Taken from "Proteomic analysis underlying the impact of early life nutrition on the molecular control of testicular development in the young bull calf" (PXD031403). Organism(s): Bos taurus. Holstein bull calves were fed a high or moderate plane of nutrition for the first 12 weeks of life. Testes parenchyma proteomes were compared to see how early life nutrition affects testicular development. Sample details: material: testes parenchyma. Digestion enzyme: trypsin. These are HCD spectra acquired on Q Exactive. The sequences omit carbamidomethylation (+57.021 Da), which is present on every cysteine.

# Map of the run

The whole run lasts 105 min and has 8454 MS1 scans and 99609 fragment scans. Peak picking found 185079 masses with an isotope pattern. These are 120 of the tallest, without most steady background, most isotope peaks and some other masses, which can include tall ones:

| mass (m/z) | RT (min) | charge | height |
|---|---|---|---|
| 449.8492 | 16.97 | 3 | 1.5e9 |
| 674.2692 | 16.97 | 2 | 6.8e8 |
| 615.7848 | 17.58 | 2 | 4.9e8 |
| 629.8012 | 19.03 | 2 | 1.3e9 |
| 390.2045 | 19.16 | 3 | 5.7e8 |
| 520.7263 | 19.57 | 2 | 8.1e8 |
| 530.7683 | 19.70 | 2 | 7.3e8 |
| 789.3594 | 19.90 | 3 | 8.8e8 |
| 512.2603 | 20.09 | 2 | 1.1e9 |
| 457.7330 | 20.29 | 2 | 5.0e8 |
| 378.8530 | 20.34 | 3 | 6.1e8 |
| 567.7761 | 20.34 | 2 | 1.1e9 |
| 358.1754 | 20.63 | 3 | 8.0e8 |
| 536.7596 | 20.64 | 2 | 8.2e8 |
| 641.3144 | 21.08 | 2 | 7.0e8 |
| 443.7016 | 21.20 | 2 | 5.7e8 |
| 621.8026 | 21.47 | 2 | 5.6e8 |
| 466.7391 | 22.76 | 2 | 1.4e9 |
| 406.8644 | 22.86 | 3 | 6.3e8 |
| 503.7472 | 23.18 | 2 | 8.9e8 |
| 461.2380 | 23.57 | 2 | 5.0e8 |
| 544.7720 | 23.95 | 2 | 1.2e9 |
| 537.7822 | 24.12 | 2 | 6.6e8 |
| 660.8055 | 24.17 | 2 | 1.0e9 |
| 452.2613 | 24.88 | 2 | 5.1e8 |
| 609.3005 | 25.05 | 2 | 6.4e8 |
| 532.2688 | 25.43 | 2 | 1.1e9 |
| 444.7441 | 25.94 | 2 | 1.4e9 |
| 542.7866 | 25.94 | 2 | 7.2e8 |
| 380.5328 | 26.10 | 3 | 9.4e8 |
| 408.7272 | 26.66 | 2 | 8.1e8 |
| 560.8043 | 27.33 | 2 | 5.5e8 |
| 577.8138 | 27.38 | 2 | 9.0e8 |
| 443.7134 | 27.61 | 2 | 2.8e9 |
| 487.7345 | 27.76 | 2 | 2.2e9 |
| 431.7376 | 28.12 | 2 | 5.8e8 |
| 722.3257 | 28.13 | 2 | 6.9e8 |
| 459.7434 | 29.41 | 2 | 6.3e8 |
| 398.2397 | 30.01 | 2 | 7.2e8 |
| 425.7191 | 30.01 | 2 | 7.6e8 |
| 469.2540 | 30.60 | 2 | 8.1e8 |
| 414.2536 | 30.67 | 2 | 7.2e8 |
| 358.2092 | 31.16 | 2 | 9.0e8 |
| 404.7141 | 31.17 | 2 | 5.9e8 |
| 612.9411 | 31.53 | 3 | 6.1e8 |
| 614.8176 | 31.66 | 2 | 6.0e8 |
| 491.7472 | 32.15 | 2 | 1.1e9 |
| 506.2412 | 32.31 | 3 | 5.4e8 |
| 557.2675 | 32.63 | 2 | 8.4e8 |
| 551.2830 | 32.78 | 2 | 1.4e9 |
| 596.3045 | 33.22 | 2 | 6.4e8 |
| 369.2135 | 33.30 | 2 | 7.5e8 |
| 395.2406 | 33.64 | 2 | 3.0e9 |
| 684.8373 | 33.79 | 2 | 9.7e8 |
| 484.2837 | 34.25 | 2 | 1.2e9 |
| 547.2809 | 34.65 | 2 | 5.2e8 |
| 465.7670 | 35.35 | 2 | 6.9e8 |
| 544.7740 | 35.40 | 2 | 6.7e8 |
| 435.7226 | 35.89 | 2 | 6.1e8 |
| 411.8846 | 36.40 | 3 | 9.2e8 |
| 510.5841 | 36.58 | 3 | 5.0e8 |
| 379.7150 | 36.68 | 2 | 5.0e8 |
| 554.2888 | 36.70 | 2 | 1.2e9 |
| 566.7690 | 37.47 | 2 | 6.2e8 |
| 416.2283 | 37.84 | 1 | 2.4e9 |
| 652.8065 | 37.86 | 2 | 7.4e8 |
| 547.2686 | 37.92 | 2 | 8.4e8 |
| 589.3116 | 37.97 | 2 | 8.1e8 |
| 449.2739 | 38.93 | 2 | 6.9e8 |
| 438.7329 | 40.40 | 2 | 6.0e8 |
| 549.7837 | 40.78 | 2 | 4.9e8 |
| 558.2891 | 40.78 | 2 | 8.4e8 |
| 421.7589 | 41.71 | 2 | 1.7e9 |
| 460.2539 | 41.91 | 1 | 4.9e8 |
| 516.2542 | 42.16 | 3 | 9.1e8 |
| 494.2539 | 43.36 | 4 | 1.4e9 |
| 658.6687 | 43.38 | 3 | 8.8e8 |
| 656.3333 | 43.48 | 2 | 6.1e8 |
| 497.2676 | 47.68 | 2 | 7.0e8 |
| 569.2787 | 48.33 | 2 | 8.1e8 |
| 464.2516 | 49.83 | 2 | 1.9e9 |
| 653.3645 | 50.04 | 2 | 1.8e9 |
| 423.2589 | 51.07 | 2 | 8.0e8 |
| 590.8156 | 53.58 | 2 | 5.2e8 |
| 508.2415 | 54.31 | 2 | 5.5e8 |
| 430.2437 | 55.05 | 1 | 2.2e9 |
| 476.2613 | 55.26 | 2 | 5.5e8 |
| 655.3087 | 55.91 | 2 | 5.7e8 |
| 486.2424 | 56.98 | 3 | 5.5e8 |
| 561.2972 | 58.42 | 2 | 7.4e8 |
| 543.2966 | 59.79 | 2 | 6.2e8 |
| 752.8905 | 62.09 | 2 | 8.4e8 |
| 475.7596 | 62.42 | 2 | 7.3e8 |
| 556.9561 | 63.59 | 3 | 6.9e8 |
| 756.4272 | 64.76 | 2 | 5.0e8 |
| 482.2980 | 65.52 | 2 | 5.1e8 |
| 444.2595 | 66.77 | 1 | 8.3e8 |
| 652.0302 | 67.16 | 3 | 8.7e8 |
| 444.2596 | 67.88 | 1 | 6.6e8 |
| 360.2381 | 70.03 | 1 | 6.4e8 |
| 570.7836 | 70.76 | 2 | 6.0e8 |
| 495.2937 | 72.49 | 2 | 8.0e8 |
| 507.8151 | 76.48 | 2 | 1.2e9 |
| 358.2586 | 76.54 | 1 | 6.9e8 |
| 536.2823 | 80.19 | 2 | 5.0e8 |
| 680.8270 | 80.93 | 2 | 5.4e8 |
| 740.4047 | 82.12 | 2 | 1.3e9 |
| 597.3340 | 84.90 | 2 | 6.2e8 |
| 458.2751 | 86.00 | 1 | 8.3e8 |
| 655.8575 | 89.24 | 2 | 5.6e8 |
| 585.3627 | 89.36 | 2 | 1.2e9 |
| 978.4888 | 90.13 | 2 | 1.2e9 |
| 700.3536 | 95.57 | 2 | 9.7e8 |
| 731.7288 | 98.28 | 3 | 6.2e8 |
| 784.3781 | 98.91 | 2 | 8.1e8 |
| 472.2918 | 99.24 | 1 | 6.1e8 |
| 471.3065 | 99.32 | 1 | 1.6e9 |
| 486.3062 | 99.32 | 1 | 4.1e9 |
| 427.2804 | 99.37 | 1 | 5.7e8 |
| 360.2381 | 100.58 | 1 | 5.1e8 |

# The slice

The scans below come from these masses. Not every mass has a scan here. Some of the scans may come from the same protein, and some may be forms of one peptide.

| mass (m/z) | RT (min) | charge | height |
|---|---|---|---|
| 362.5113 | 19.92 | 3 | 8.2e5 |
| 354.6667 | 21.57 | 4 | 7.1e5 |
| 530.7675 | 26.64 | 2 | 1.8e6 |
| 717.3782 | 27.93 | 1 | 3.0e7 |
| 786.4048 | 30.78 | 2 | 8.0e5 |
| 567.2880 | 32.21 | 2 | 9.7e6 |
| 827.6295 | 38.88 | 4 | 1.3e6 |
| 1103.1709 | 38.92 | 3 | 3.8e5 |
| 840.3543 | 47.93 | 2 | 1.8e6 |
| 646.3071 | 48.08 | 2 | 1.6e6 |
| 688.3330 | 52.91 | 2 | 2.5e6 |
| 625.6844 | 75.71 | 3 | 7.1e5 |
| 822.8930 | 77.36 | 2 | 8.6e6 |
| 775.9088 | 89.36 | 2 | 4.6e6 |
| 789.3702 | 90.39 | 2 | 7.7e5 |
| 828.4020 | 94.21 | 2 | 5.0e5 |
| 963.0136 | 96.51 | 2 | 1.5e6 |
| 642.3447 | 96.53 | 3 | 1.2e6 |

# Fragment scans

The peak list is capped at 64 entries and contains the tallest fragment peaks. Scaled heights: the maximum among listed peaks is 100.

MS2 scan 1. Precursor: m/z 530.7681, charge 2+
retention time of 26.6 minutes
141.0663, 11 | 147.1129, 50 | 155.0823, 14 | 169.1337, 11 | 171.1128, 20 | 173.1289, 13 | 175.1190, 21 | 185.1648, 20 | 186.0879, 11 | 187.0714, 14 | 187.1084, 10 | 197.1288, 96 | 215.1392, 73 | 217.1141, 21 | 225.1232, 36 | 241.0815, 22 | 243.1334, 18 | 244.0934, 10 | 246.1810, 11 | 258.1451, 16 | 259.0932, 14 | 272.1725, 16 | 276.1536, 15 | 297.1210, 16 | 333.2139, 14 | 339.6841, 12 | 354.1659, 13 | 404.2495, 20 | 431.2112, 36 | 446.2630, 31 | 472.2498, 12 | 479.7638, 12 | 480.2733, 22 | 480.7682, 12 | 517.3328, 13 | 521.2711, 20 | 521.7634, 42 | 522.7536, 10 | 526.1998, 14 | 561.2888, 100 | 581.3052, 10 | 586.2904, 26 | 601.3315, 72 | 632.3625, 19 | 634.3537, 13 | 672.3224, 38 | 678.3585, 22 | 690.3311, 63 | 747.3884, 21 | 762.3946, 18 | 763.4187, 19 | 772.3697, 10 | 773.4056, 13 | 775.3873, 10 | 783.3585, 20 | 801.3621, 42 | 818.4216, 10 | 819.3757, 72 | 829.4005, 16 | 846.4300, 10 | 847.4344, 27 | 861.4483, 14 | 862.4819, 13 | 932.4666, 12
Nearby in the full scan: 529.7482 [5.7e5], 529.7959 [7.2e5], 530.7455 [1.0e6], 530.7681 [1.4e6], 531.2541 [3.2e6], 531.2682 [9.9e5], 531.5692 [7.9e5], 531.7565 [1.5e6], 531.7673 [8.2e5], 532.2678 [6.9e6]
Fragment assignments: {"y1 +K": 147.1129, "y2 +V": 246.1810, "y3 +S": 333.2139, "y4 +A": 404.2495, "y5 +L": 517.3328, "y6 +N[Deamidated]": 632.3625, "y7 +D": 747.3884, "y9 +GQ": 932.4666, "b2 +QG": 186.0879, "b3-17": 297.1210, "precursor-18(2+)": 521.7634}
Sequences that fit:
- QGQDN[Deamidated]LASVK (confidence 0.90)

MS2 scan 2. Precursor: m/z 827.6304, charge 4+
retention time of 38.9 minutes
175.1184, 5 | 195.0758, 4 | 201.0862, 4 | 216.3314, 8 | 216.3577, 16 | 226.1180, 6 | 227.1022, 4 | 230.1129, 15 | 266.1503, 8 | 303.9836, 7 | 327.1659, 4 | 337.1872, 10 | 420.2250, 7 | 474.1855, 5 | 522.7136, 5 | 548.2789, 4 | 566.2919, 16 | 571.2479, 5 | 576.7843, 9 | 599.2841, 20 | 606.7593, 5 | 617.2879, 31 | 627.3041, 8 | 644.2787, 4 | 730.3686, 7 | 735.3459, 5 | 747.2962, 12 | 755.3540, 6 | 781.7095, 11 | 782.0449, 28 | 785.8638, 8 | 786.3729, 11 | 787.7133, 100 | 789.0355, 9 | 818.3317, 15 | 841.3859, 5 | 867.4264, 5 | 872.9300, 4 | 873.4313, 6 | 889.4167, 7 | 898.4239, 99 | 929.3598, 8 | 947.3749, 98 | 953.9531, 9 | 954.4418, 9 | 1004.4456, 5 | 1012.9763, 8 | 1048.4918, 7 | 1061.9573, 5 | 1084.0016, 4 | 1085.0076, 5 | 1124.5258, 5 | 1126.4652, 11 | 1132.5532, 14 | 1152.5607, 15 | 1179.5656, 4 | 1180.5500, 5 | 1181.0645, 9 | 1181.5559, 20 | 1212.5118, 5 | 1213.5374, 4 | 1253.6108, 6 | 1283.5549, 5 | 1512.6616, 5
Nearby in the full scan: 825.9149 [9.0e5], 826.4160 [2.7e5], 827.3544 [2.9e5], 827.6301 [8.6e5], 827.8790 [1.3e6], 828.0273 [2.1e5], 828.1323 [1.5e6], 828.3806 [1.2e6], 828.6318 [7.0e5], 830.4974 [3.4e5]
Fragment assignments: {"y1 +R": 175.1184, "y5": 617.2879, "y6 +L": 730.3686, "y7 +H": 867.4264, "y10 +PTS": 1152.5607, "y10(2+)": 576.7843, "y11 +T": 1253.6108, "y11(2+)": 627.3041, "y13(2+) +SE": 735.3459, "y14(2+) +T": 785.8638, "y16(2+) +PQ": 898.4239, "y16(3+)": 599.2841, "y18(2+) +TQ": 1012.9763, "y19(2+) +A": 1048.4918, "y20(2+) +A": 1084.0016, "y21(2+) +P": 1132.5532, "y21(3+)": 755.3540, "y22(2+) +P": 1181.0645, "y22(3+)": 787.7133, "b6": 747.2962, "b7 +A": 818.3317, "b8 +E": 947.3749, "b8(2+)": 474.1855, "b9(2+) +P": 522.7136, "b10(2+) +P": 571.2479, "b11 +A": 1212.5118, "b11(2+)": 606.7593, "b12 +A": 1283.5549, "b14 +TQ": 1512.6616, "y15-17(2+)": 841.3859, "y16-18(2+)": 889.4167, "b8-18": 929.3598, "int. EA": 201.0862, "int. QP": 226.1180, "int. EP": 227.1022, "int. TQ": 230.1129, "int. PPA": 266.1503, "int. TQP": 327.1659, "int. PPAA": 337.1872, "int. PPAATQ": 566.2919, "y22(2+) 13C": 1181.5559}
Sequences that fit:
- KCEAEEAEPPAATQPQTSETPTSHLPESER (confidence 0.99)

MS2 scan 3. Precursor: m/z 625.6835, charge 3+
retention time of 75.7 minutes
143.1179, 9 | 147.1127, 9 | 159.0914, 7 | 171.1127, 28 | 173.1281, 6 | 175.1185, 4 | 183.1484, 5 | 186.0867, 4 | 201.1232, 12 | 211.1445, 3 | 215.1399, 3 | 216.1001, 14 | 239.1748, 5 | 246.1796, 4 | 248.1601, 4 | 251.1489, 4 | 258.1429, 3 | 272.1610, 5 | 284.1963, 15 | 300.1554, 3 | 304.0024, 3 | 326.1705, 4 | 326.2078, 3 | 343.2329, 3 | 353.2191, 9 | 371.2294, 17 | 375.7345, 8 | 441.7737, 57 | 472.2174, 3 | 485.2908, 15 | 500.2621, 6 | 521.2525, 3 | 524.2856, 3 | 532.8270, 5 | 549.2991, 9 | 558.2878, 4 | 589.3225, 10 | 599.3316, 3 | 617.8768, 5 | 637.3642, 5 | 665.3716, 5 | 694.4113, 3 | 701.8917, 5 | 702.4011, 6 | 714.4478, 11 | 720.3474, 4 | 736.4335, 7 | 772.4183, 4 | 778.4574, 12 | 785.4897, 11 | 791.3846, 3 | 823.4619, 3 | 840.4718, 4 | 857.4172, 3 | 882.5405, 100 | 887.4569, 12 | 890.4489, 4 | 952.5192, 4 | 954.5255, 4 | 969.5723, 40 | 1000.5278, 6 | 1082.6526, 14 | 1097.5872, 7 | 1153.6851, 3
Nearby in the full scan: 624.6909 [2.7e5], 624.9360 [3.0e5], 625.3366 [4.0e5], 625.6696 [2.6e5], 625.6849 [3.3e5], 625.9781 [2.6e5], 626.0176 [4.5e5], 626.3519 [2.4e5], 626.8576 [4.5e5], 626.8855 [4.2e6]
Fragment assignments: {"y1 +K": 147.1127, "y4 +TFY": 558.2878, "y6 +TI": 772.4183, "y7 +D": 887.4569, "y8 +L": 1000.5278, "y9 +P": 1097.5872, "y9(2+)": 549.2991, "b2 +GL": 171.1127, "b7": 665.3716, "b8 +L": 778.4574, "a2": 143.1179}
Sequences that fit:
- GLHTKGALPLDTITFYK (confidence 0.99)

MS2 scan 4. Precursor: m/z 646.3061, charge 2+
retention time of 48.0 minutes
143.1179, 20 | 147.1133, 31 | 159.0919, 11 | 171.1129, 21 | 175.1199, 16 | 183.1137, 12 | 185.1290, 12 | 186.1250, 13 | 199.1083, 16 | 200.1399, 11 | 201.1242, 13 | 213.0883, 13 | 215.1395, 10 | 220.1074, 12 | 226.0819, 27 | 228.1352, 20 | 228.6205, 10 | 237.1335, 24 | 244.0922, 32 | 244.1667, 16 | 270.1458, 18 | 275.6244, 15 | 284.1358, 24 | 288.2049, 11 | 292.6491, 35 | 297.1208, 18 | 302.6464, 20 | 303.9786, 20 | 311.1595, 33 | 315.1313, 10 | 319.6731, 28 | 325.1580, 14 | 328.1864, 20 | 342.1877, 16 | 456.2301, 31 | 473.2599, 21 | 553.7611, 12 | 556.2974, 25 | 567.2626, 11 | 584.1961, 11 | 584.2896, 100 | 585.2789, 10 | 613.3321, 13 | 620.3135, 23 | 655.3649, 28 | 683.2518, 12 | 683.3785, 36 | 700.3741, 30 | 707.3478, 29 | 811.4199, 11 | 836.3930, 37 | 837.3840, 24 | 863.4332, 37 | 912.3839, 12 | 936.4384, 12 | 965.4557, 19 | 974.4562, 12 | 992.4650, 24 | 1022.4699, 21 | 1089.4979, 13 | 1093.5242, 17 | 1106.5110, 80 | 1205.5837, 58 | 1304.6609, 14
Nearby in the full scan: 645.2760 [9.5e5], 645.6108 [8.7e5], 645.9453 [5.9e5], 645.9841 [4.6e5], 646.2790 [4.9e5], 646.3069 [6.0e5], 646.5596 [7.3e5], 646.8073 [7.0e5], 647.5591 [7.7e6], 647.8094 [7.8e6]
Fragment assignments: {"y1 +R": 175.1199, "y6": 620.3135, "y7 +S": 707.3478, "y8 +E": 836.3930, "y9 +W": 1022.4699, "y10 +A": 1093.5242, "b2 +TP": 199.1083, "b3 +A": 270.1458, "b4 +W": 456.2301, "y4-18": 342.1877, "b5-18": 567.2626, "a2": 171.1129, "W immonium": 159.0919}
Sequences that fit:
- TPAWESPYAGGR (confidence 0.99)

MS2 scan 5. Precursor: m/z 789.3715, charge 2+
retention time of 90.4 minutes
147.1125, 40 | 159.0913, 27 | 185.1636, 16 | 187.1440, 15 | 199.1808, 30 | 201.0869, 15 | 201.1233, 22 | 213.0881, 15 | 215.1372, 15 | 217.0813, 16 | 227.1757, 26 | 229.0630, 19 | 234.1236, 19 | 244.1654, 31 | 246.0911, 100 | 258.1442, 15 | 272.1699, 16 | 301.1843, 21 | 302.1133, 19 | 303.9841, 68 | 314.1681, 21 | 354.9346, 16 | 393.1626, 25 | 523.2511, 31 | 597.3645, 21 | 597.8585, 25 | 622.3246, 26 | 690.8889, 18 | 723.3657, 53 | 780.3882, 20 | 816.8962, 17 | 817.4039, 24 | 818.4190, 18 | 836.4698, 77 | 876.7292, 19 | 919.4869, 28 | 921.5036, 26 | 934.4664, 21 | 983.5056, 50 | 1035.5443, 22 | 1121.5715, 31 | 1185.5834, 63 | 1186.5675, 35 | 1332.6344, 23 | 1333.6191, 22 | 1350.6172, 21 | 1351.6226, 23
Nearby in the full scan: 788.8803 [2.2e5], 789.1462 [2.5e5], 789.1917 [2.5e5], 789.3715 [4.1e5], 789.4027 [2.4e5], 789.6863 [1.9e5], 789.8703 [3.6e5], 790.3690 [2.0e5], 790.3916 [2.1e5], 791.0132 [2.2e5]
Fragment assignments: {"y1 +K": 147.1125, "y4 +M[Oxidation]TQ": 523.2511, "y5 +V": 622.3246, "y6 +T": 723.3657, "y7 +L": 836.4698, "y8 +F": 983.5056, "y10 +SD": 1185.5834, "y11 +F": 1332.6344, "b2 +MN": 246.0911, "b3 +F": 393.1626, "y2-17": 258.1442, "b2-17": 229.0630}
Sequences that fit:
- MNFSDFLTVM[Oxidation]TQK (confidence 0.99)

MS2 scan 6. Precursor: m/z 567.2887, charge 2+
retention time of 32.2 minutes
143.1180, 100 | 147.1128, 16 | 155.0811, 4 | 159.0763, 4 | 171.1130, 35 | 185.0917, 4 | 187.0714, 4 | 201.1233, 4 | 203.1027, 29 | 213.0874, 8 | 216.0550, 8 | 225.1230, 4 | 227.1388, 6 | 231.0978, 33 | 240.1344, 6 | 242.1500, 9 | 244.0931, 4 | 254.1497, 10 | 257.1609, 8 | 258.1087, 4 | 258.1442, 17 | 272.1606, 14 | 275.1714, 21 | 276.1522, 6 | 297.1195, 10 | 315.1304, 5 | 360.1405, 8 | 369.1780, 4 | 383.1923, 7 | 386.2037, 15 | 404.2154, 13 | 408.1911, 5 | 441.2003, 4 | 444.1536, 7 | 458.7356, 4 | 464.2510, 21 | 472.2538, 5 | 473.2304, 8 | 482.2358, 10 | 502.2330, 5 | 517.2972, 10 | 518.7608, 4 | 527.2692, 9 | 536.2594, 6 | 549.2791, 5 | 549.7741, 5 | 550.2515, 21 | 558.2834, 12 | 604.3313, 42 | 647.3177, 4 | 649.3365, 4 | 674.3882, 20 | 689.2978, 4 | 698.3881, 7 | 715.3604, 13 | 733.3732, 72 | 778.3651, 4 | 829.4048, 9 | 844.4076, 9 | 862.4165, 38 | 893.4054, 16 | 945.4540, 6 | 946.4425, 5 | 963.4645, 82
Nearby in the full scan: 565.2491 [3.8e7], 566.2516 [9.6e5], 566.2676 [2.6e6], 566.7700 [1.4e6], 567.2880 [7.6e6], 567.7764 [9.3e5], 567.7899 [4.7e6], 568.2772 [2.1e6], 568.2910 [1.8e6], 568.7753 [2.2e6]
Fragment assignments: {"y1 +K": 147.1128, "y2 +Q": 275.1714, "y3 +E": 404.2154, "y4 +L": 517.2972, "y5 +S": 604.3313, "y6 +E": 733.3732, "y7 +E": 862.4165, "y8 +T": 963.4645, "y8(2+)": 482.2358, "b2 +GI": 171.1130, "b3 +T": 272.1606, "y2-18": 257.1609, "y2-17": 258.1442, "y3-18": 386.2037, "y6-18": 715.3604, "y7-18": 844.4076, "y8-18": 945.4540, "y8-17": 946.4425, "y8-18(2+)": 473.2304, "b3-18": 254.1497, "b4-18": 383.1923, "a2": 143.1180, "precursor-18(2+)": 558.2834, "int. SL": 201.1233, "int. TE-28": 203.1027, "int. TE-18": 213.0874, "int. TE": 231.0978, "int. EQ": 258.1087, "int. TEE": 360.1405}
Sequences that fit:
- GITEESLEQK (confidence 0.99)

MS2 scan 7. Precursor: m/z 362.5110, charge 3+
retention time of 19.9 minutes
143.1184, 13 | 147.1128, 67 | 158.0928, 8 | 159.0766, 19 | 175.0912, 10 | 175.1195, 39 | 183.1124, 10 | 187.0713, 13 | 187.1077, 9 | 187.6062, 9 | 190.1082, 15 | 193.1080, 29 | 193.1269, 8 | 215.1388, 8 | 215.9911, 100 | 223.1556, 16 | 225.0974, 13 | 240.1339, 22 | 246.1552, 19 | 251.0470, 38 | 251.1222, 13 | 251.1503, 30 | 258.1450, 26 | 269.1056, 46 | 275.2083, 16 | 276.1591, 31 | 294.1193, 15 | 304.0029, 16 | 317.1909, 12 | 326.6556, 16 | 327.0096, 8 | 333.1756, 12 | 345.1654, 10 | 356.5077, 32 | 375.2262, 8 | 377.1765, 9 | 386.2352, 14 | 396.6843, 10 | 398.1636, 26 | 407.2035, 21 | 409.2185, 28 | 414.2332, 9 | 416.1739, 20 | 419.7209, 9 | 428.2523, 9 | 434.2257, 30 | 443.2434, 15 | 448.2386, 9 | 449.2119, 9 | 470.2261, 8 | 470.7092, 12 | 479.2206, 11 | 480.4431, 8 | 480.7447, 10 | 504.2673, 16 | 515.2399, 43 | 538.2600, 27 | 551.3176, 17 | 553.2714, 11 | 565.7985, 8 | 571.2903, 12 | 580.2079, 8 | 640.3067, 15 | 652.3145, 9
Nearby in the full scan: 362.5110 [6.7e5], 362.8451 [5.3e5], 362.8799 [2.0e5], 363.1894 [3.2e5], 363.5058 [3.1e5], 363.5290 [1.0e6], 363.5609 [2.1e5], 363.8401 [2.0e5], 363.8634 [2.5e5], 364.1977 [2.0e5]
Fragment assignments: {"y1 +K": 147.1128, "y2 +E": 276.1591, "y3 +G": 333.1756, "y4 +T": 434.2257, "y5 +H": 571.2903, "y7(2+) +FV": 409.2185, "b2 +HM": 269.1056, "b3 +F": 416.1739, "b4 +V": 515.2399, "b5 +H": 652.3145, "b5(2+)": 326.6556, "b6(2+) +T": 377.1765, "y2-18": 258.1450, "y5-18": 553.2714, "b3-18": 398.1636, "b7-18(2+)": 396.6843, "precursor-18(3+)": 356.5077}
Sequences that fit:
- HMFVHTGEK (confidence 0.99)

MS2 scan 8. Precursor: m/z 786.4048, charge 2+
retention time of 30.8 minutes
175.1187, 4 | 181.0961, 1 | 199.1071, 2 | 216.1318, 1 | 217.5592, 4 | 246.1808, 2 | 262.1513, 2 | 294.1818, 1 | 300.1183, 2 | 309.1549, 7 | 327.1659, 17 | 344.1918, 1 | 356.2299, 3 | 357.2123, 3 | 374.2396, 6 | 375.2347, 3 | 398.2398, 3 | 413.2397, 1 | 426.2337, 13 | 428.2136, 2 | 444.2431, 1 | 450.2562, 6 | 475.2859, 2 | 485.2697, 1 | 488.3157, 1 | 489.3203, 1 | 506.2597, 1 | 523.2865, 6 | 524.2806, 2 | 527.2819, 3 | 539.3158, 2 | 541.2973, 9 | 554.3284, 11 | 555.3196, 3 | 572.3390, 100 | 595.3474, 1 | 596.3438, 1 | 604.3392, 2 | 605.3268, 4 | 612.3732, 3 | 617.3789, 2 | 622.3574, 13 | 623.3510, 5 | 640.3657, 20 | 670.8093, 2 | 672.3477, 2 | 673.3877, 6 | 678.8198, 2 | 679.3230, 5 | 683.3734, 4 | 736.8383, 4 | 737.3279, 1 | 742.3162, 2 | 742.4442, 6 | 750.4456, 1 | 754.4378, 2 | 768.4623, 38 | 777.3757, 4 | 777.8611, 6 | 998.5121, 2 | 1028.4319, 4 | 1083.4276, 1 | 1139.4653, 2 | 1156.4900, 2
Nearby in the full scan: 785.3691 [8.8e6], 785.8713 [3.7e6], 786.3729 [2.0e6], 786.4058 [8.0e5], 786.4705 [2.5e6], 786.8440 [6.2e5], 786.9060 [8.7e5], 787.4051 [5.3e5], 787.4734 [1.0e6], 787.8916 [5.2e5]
Fragment assignments: {"y1 +R": 175.1187, "y7(2+)": 450.2562, "y11(2+)": 672.3477, "y5-18": 596.3438}
Sequences that fit:
- VEEVTDERPQTIR (confidence 0.90)

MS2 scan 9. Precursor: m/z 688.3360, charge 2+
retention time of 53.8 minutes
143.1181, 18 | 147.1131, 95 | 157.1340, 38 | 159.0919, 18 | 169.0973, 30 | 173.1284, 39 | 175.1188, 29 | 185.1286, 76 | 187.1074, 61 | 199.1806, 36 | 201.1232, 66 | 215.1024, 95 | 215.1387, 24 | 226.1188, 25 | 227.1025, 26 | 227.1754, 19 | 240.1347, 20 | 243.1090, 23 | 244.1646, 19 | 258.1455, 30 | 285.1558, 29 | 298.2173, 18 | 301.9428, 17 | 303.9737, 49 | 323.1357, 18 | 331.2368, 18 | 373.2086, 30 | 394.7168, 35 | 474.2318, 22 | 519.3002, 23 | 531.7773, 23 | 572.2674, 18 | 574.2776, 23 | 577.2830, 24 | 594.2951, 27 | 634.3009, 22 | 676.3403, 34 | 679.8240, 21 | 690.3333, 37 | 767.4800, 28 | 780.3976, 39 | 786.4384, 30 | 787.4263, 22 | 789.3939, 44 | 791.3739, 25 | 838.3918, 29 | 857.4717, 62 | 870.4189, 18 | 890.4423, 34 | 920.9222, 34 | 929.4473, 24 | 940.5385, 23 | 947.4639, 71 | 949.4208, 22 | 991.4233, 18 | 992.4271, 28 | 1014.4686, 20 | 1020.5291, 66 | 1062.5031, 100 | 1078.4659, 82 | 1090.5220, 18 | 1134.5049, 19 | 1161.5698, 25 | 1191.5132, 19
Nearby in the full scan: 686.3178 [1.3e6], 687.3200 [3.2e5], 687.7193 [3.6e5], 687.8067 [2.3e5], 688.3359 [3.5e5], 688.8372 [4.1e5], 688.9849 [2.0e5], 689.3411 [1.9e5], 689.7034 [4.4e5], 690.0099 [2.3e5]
Fragment assignments: {"y1 +K": 147.1131, "y4 +PWM[Oxidation]": 577.2830, "y5 +G": 634.3009, "y9": 991.4233, "y10 +S": 1078.4659, "b2 +AL": 185.1286, "b3 +I": 298.2173, "y10-64": 1014.4686, "a2": 157.1340, "precursor-17(2+)": 679.8240, "W immonium": 159.0919}
Sequences that fit:
- ALISGGENGPWM[Oxidation]K (confidence 0.99)

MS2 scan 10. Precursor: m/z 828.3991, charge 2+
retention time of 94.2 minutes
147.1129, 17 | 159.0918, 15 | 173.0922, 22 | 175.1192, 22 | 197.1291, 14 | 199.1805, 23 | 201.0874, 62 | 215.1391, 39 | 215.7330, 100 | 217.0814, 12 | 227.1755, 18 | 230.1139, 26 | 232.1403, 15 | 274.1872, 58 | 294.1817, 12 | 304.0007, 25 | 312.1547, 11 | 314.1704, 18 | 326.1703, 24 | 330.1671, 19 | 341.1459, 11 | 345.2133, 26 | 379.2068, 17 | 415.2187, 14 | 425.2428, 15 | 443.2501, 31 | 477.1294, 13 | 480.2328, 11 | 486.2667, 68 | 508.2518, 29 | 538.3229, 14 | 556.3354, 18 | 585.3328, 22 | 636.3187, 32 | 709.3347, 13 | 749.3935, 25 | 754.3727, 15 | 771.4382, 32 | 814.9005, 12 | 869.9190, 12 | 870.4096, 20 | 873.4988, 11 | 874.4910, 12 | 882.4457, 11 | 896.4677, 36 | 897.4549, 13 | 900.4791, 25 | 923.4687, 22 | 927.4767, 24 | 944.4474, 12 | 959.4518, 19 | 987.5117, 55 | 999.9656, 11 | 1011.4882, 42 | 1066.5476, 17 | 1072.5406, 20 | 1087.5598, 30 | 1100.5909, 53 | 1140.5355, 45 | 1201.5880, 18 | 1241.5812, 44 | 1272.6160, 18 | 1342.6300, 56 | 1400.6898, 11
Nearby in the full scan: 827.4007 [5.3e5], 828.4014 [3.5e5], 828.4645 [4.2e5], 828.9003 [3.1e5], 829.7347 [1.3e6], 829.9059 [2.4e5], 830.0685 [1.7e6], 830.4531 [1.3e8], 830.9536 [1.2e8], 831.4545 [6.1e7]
Fragment assignments: {"y1 +R": 175.1192, "y2 +G": 232.1403, "y3 +F": 379.2068, "y4 +E": 508.2518, "y5 +Q": 636.3187, "y6 +L": 749.3935, "y7 +F": 896.4677, "y8 +D": 1011.4882, "y9 +E": 1140.5355, "y10 +T": 1241.5812, "y11 +T": 1342.6300, "b2 +AE": 201.0874, "b3 +I": 314.1704, "b4 +T": 415.2187, "a2": 173.0922}
Sequences that fit:
- AEITTEDFLQEFGR (confidence 0.99)
Likely co-fragmented peptide: LISEILSESVVPDVR [z=2] - b2 227.1755, y2 274.1872, b4 443.2501, y4 486.2667, b5 556.3354, y5 585.3328, y7 771.4382, y8 900.4791, y9 987.5117, y10 1100.5909

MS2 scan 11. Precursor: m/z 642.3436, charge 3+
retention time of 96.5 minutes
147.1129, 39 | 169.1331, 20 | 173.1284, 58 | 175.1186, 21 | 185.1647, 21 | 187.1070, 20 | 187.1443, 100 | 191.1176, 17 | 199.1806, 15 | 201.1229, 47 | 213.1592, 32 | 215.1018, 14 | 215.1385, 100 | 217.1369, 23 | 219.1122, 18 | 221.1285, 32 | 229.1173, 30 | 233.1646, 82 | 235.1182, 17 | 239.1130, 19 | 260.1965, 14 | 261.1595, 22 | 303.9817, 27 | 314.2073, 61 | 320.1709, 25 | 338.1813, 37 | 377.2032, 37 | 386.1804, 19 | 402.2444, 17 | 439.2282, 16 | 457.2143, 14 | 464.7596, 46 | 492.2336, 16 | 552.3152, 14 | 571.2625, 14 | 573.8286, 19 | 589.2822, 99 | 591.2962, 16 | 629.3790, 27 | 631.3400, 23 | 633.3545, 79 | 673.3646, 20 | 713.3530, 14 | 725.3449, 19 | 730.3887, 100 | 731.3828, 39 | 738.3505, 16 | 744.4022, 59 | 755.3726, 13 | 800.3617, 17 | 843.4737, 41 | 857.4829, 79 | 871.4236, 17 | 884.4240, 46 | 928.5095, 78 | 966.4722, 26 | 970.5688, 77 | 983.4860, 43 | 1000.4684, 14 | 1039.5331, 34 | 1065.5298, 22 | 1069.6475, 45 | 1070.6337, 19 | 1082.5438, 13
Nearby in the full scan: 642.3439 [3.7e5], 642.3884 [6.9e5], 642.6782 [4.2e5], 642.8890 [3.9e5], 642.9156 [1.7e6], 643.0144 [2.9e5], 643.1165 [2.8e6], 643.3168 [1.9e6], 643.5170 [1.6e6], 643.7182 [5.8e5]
Fragment assignments: {"y1 +K": 147.1129, "y6": 673.3646, "y7 +G": 730.3887, "y8 +L": 843.4737, "b4": 457.2143, "b7 +LNA": 755.3726, "b8 +E": 884.4240, "b9 +V": 983.4860, "b10 +V": 1082.5438, "y2-17": 201.1229, "y7-17": 713.3530, "b7-17": 738.3505, "b9-17": 966.4722, "b10-17": 1065.5298}
Sequences that fit:
- LPDMLNAEVVLGNVQNAK (confidence 0.90)
Likely co-fragmented peptide: TLVLLDNLNLR [z=2] - y1 175.1186, b2 215.1385, b3 314.2073, y3 402.2444, y5 629.3790, y6 744.4022, y7 857.4829, y8 970.5688

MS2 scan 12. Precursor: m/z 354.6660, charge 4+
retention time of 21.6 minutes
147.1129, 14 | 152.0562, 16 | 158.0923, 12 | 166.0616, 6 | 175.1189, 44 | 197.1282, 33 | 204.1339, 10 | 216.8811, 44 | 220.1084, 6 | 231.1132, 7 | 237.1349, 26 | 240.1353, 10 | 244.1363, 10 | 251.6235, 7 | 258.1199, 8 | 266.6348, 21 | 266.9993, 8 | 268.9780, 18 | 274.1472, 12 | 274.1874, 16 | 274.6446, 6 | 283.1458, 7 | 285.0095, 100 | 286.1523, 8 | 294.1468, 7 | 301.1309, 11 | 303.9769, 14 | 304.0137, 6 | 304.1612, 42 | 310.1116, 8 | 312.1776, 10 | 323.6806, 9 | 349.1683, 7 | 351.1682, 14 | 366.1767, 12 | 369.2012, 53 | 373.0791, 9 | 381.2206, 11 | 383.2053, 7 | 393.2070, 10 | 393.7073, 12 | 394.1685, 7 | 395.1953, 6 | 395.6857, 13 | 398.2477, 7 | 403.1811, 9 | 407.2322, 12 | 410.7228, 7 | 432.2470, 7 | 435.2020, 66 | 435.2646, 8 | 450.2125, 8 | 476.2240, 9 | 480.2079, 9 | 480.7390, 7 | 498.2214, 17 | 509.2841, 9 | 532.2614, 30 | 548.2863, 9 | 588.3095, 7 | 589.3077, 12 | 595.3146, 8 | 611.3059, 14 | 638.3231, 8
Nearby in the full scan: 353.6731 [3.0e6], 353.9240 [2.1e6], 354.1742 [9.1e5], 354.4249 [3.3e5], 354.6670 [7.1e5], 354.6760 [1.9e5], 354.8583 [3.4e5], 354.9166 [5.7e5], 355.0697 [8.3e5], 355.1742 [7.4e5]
Fragment assignments: {"y1 +R": 175.1189, "y2 +H": 312.1776, "y3 +G": 369.2012, "y4 +Y": 532.2614, "y4(2+)": 266.6348, "b2 +VH": 237.1349, "b3 +E": 366.1767, "y1-17": 158.0923, "y4-17(2+)": 258.1199, "y6-17(2+)": 395.6857, "b4-18": 476.2240}
Sequences that fit:
- VHEQDQFYGHR (confidence 0.99)

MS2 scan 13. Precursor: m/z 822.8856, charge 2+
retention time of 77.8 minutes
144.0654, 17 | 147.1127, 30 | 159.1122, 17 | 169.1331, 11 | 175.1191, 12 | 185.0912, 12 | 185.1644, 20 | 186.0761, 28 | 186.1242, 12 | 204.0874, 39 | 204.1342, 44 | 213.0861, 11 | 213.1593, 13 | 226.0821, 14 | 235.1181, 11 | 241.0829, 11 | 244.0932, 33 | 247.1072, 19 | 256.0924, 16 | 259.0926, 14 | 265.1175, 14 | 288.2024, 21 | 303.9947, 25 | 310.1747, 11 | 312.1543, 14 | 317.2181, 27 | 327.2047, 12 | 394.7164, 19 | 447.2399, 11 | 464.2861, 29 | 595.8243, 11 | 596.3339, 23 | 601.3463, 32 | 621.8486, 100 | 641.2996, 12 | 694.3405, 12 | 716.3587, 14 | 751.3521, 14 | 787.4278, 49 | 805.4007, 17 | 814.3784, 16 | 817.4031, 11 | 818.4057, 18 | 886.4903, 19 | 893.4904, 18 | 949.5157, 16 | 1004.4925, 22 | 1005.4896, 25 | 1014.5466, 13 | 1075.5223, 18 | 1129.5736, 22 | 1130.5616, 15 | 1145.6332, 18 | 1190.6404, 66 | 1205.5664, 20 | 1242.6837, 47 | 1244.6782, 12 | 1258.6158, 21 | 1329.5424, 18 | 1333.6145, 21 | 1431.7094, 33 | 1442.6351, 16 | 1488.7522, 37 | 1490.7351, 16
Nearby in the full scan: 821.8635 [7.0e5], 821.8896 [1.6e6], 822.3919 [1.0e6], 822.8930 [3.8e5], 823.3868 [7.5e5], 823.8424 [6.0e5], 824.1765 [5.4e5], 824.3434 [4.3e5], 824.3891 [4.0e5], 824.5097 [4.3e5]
Fragment assignments: -
Sequences that fit: no reliable match

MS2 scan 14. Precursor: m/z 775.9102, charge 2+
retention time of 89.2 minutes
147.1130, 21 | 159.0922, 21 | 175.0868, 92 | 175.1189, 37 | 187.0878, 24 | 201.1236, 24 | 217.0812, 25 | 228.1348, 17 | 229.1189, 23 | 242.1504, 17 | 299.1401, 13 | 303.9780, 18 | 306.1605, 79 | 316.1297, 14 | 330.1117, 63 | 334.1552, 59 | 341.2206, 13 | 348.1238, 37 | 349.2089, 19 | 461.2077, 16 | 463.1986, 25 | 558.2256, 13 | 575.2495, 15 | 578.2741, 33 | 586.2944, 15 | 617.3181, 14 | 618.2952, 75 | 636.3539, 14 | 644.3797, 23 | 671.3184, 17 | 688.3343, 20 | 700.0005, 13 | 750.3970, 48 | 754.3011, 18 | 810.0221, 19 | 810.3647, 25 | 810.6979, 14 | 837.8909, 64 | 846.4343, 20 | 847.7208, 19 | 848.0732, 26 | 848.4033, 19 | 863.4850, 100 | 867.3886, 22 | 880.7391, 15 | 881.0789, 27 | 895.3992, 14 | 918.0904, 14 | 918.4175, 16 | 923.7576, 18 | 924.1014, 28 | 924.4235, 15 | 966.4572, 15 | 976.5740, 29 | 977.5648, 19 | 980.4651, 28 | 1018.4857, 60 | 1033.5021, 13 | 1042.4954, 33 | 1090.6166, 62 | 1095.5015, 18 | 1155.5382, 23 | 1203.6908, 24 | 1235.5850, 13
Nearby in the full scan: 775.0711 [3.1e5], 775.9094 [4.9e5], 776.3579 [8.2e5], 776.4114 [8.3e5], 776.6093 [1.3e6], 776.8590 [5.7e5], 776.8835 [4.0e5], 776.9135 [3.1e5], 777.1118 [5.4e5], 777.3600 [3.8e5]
Fragment assignments: {"y1 +K": 147.1130, "y3 +TT": 349.2089, "y6 +SSI": 636.3539, "y7 +N": 750.3970, "y8 +I": 863.4850, "y9 +I": 976.5740, "y10 +N": 1090.6166, "y11 +L": 1203.6908, "b2 +DT": 217.0812, "b3 +M": 348.1238, "b4 +L": 461.2077, "b5 +N": 575.2495, "b6 +I": 688.3343, "b3-18": 330.1117, "b5-17": 558.2256, "b6-17": 671.3184, "int. LNI": 341.2206}
Sequences that fit:
- DTMLNIINSSITTK (confidence 0.99)

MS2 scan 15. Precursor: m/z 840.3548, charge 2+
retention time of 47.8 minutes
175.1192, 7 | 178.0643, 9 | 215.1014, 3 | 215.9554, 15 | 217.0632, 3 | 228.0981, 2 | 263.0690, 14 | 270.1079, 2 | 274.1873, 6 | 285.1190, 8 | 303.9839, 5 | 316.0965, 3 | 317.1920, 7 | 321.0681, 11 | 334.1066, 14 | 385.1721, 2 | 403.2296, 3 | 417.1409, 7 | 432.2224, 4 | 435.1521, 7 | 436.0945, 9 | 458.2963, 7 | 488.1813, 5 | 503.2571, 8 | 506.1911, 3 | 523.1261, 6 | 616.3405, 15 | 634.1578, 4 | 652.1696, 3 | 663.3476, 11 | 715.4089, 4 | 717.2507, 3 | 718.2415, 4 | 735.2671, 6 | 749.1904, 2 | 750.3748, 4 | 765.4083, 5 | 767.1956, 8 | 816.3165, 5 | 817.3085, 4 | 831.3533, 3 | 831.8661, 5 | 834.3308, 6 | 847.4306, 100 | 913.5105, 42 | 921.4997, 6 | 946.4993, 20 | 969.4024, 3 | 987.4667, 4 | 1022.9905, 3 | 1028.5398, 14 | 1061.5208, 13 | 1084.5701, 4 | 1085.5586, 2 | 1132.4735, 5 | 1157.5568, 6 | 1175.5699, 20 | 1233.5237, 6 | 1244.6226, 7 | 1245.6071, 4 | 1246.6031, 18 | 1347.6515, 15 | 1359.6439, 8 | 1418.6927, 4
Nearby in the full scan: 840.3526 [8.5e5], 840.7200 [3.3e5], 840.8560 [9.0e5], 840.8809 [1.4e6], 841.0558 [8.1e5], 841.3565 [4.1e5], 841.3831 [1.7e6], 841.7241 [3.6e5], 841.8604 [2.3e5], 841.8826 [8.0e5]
Fragment assignments: {"y1 +R": 175.1192, "y3 +AA": 317.1920, "y4 +D": 432.2224, "y5 +A": 503.2571, "y6 +L": 616.3405, "y7 +V": 715.4089, "y9 +PT": 913.5105, "y10 +D": 1028.5398, "y12 +SE": 1244.6226, "y13 +D": 1359.6439, "b2 +CC": 321.0681, "b3 +D": 436.0945, "b4 +S": 523.1261, "b5 +E": 652.1696, "b6 +D": 767.1956, "b5-18": 634.1578, "b6-18": 749.1904, "precursor-18(2+)": 831.3533}
Sequences that fit:
- CCDSEDPTVLADAAR (confidence 0.99)

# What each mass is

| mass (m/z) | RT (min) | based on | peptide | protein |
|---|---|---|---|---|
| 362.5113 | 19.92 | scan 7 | HMFVHTGEK | ZBTB20 |
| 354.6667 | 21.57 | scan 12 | VHEQDQFYGHR | PEG3 |
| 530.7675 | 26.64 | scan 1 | QGQDN[Deamidated]LASVK | ERP29 |
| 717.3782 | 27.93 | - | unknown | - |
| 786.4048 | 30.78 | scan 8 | VEEVTDERPQTIR | ACIN1 |
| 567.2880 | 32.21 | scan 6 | GITEESLEQK | ACIN1 |
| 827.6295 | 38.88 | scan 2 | KCEAEEAEPPAATQPQTSETPTSHLPESER | ACIN1 |
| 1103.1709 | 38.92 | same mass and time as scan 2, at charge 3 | KCEAEEAEPPAATQPQTSETPTSHLPESER | ACIN1 |
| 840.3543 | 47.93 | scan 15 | CCDSEDPTVLADAAR | C1QTNF6 |
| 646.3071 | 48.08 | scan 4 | TPAWESPYAGGR | PEG3 |
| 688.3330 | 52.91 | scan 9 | ALISGGENGPWM[Oxidation]K | Acyl-CoA dehydrogenase family member 10 (A0AAA9TJ26) |
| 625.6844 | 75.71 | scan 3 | GLHTKGALPLDTITFYK | ERP29 |
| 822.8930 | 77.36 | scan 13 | unknown | - |
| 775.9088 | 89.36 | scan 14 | DTMLNIINSSITTK | CCT3 |
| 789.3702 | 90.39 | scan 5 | MNFSDFLTVM[Oxidation]TQK | CETN2 |
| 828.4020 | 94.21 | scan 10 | AEITTEDFLQEFGR | Acyl-CoA dehydrogenase family member 10 (A0AAA9TJ26) |
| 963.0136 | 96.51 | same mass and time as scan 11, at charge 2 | LPDMLNAEVVLGNVQNAK | SNRNP200 |
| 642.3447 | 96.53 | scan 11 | LPDMLNAEVVLGNVQNAK | SNRNP200 |

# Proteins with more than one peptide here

- Scans 1 and 3: 2 peptides of Endoplasmic reticulum resident protein 29 (ERP29, P81623). These scans cover residues 29-45 and 180-189 of its 258 residues.
- Scans 2, 6 and 8: 3 peptides of Apoptotic chromatin condensation inducer 1 (ACIN1, A0ABI0NNR2). These scans cover residues 316-328, 540-549 and 725-754 of its 1334 residues.
- Scans 4 and 12: 2 peptides of Paternally-expressed gene 3 protein (PEG3, Q6H236). These scans cover residues 790-801 and 2001-2011 of its 2387 residues.
- Scans 9 and 10: 2 peptides of Acyl-CoA dehydrogenase family member 10 (LOC511425, A0AAA9TJ26). These scans cover residues 144-156 and 160-173 of its 1121 residues.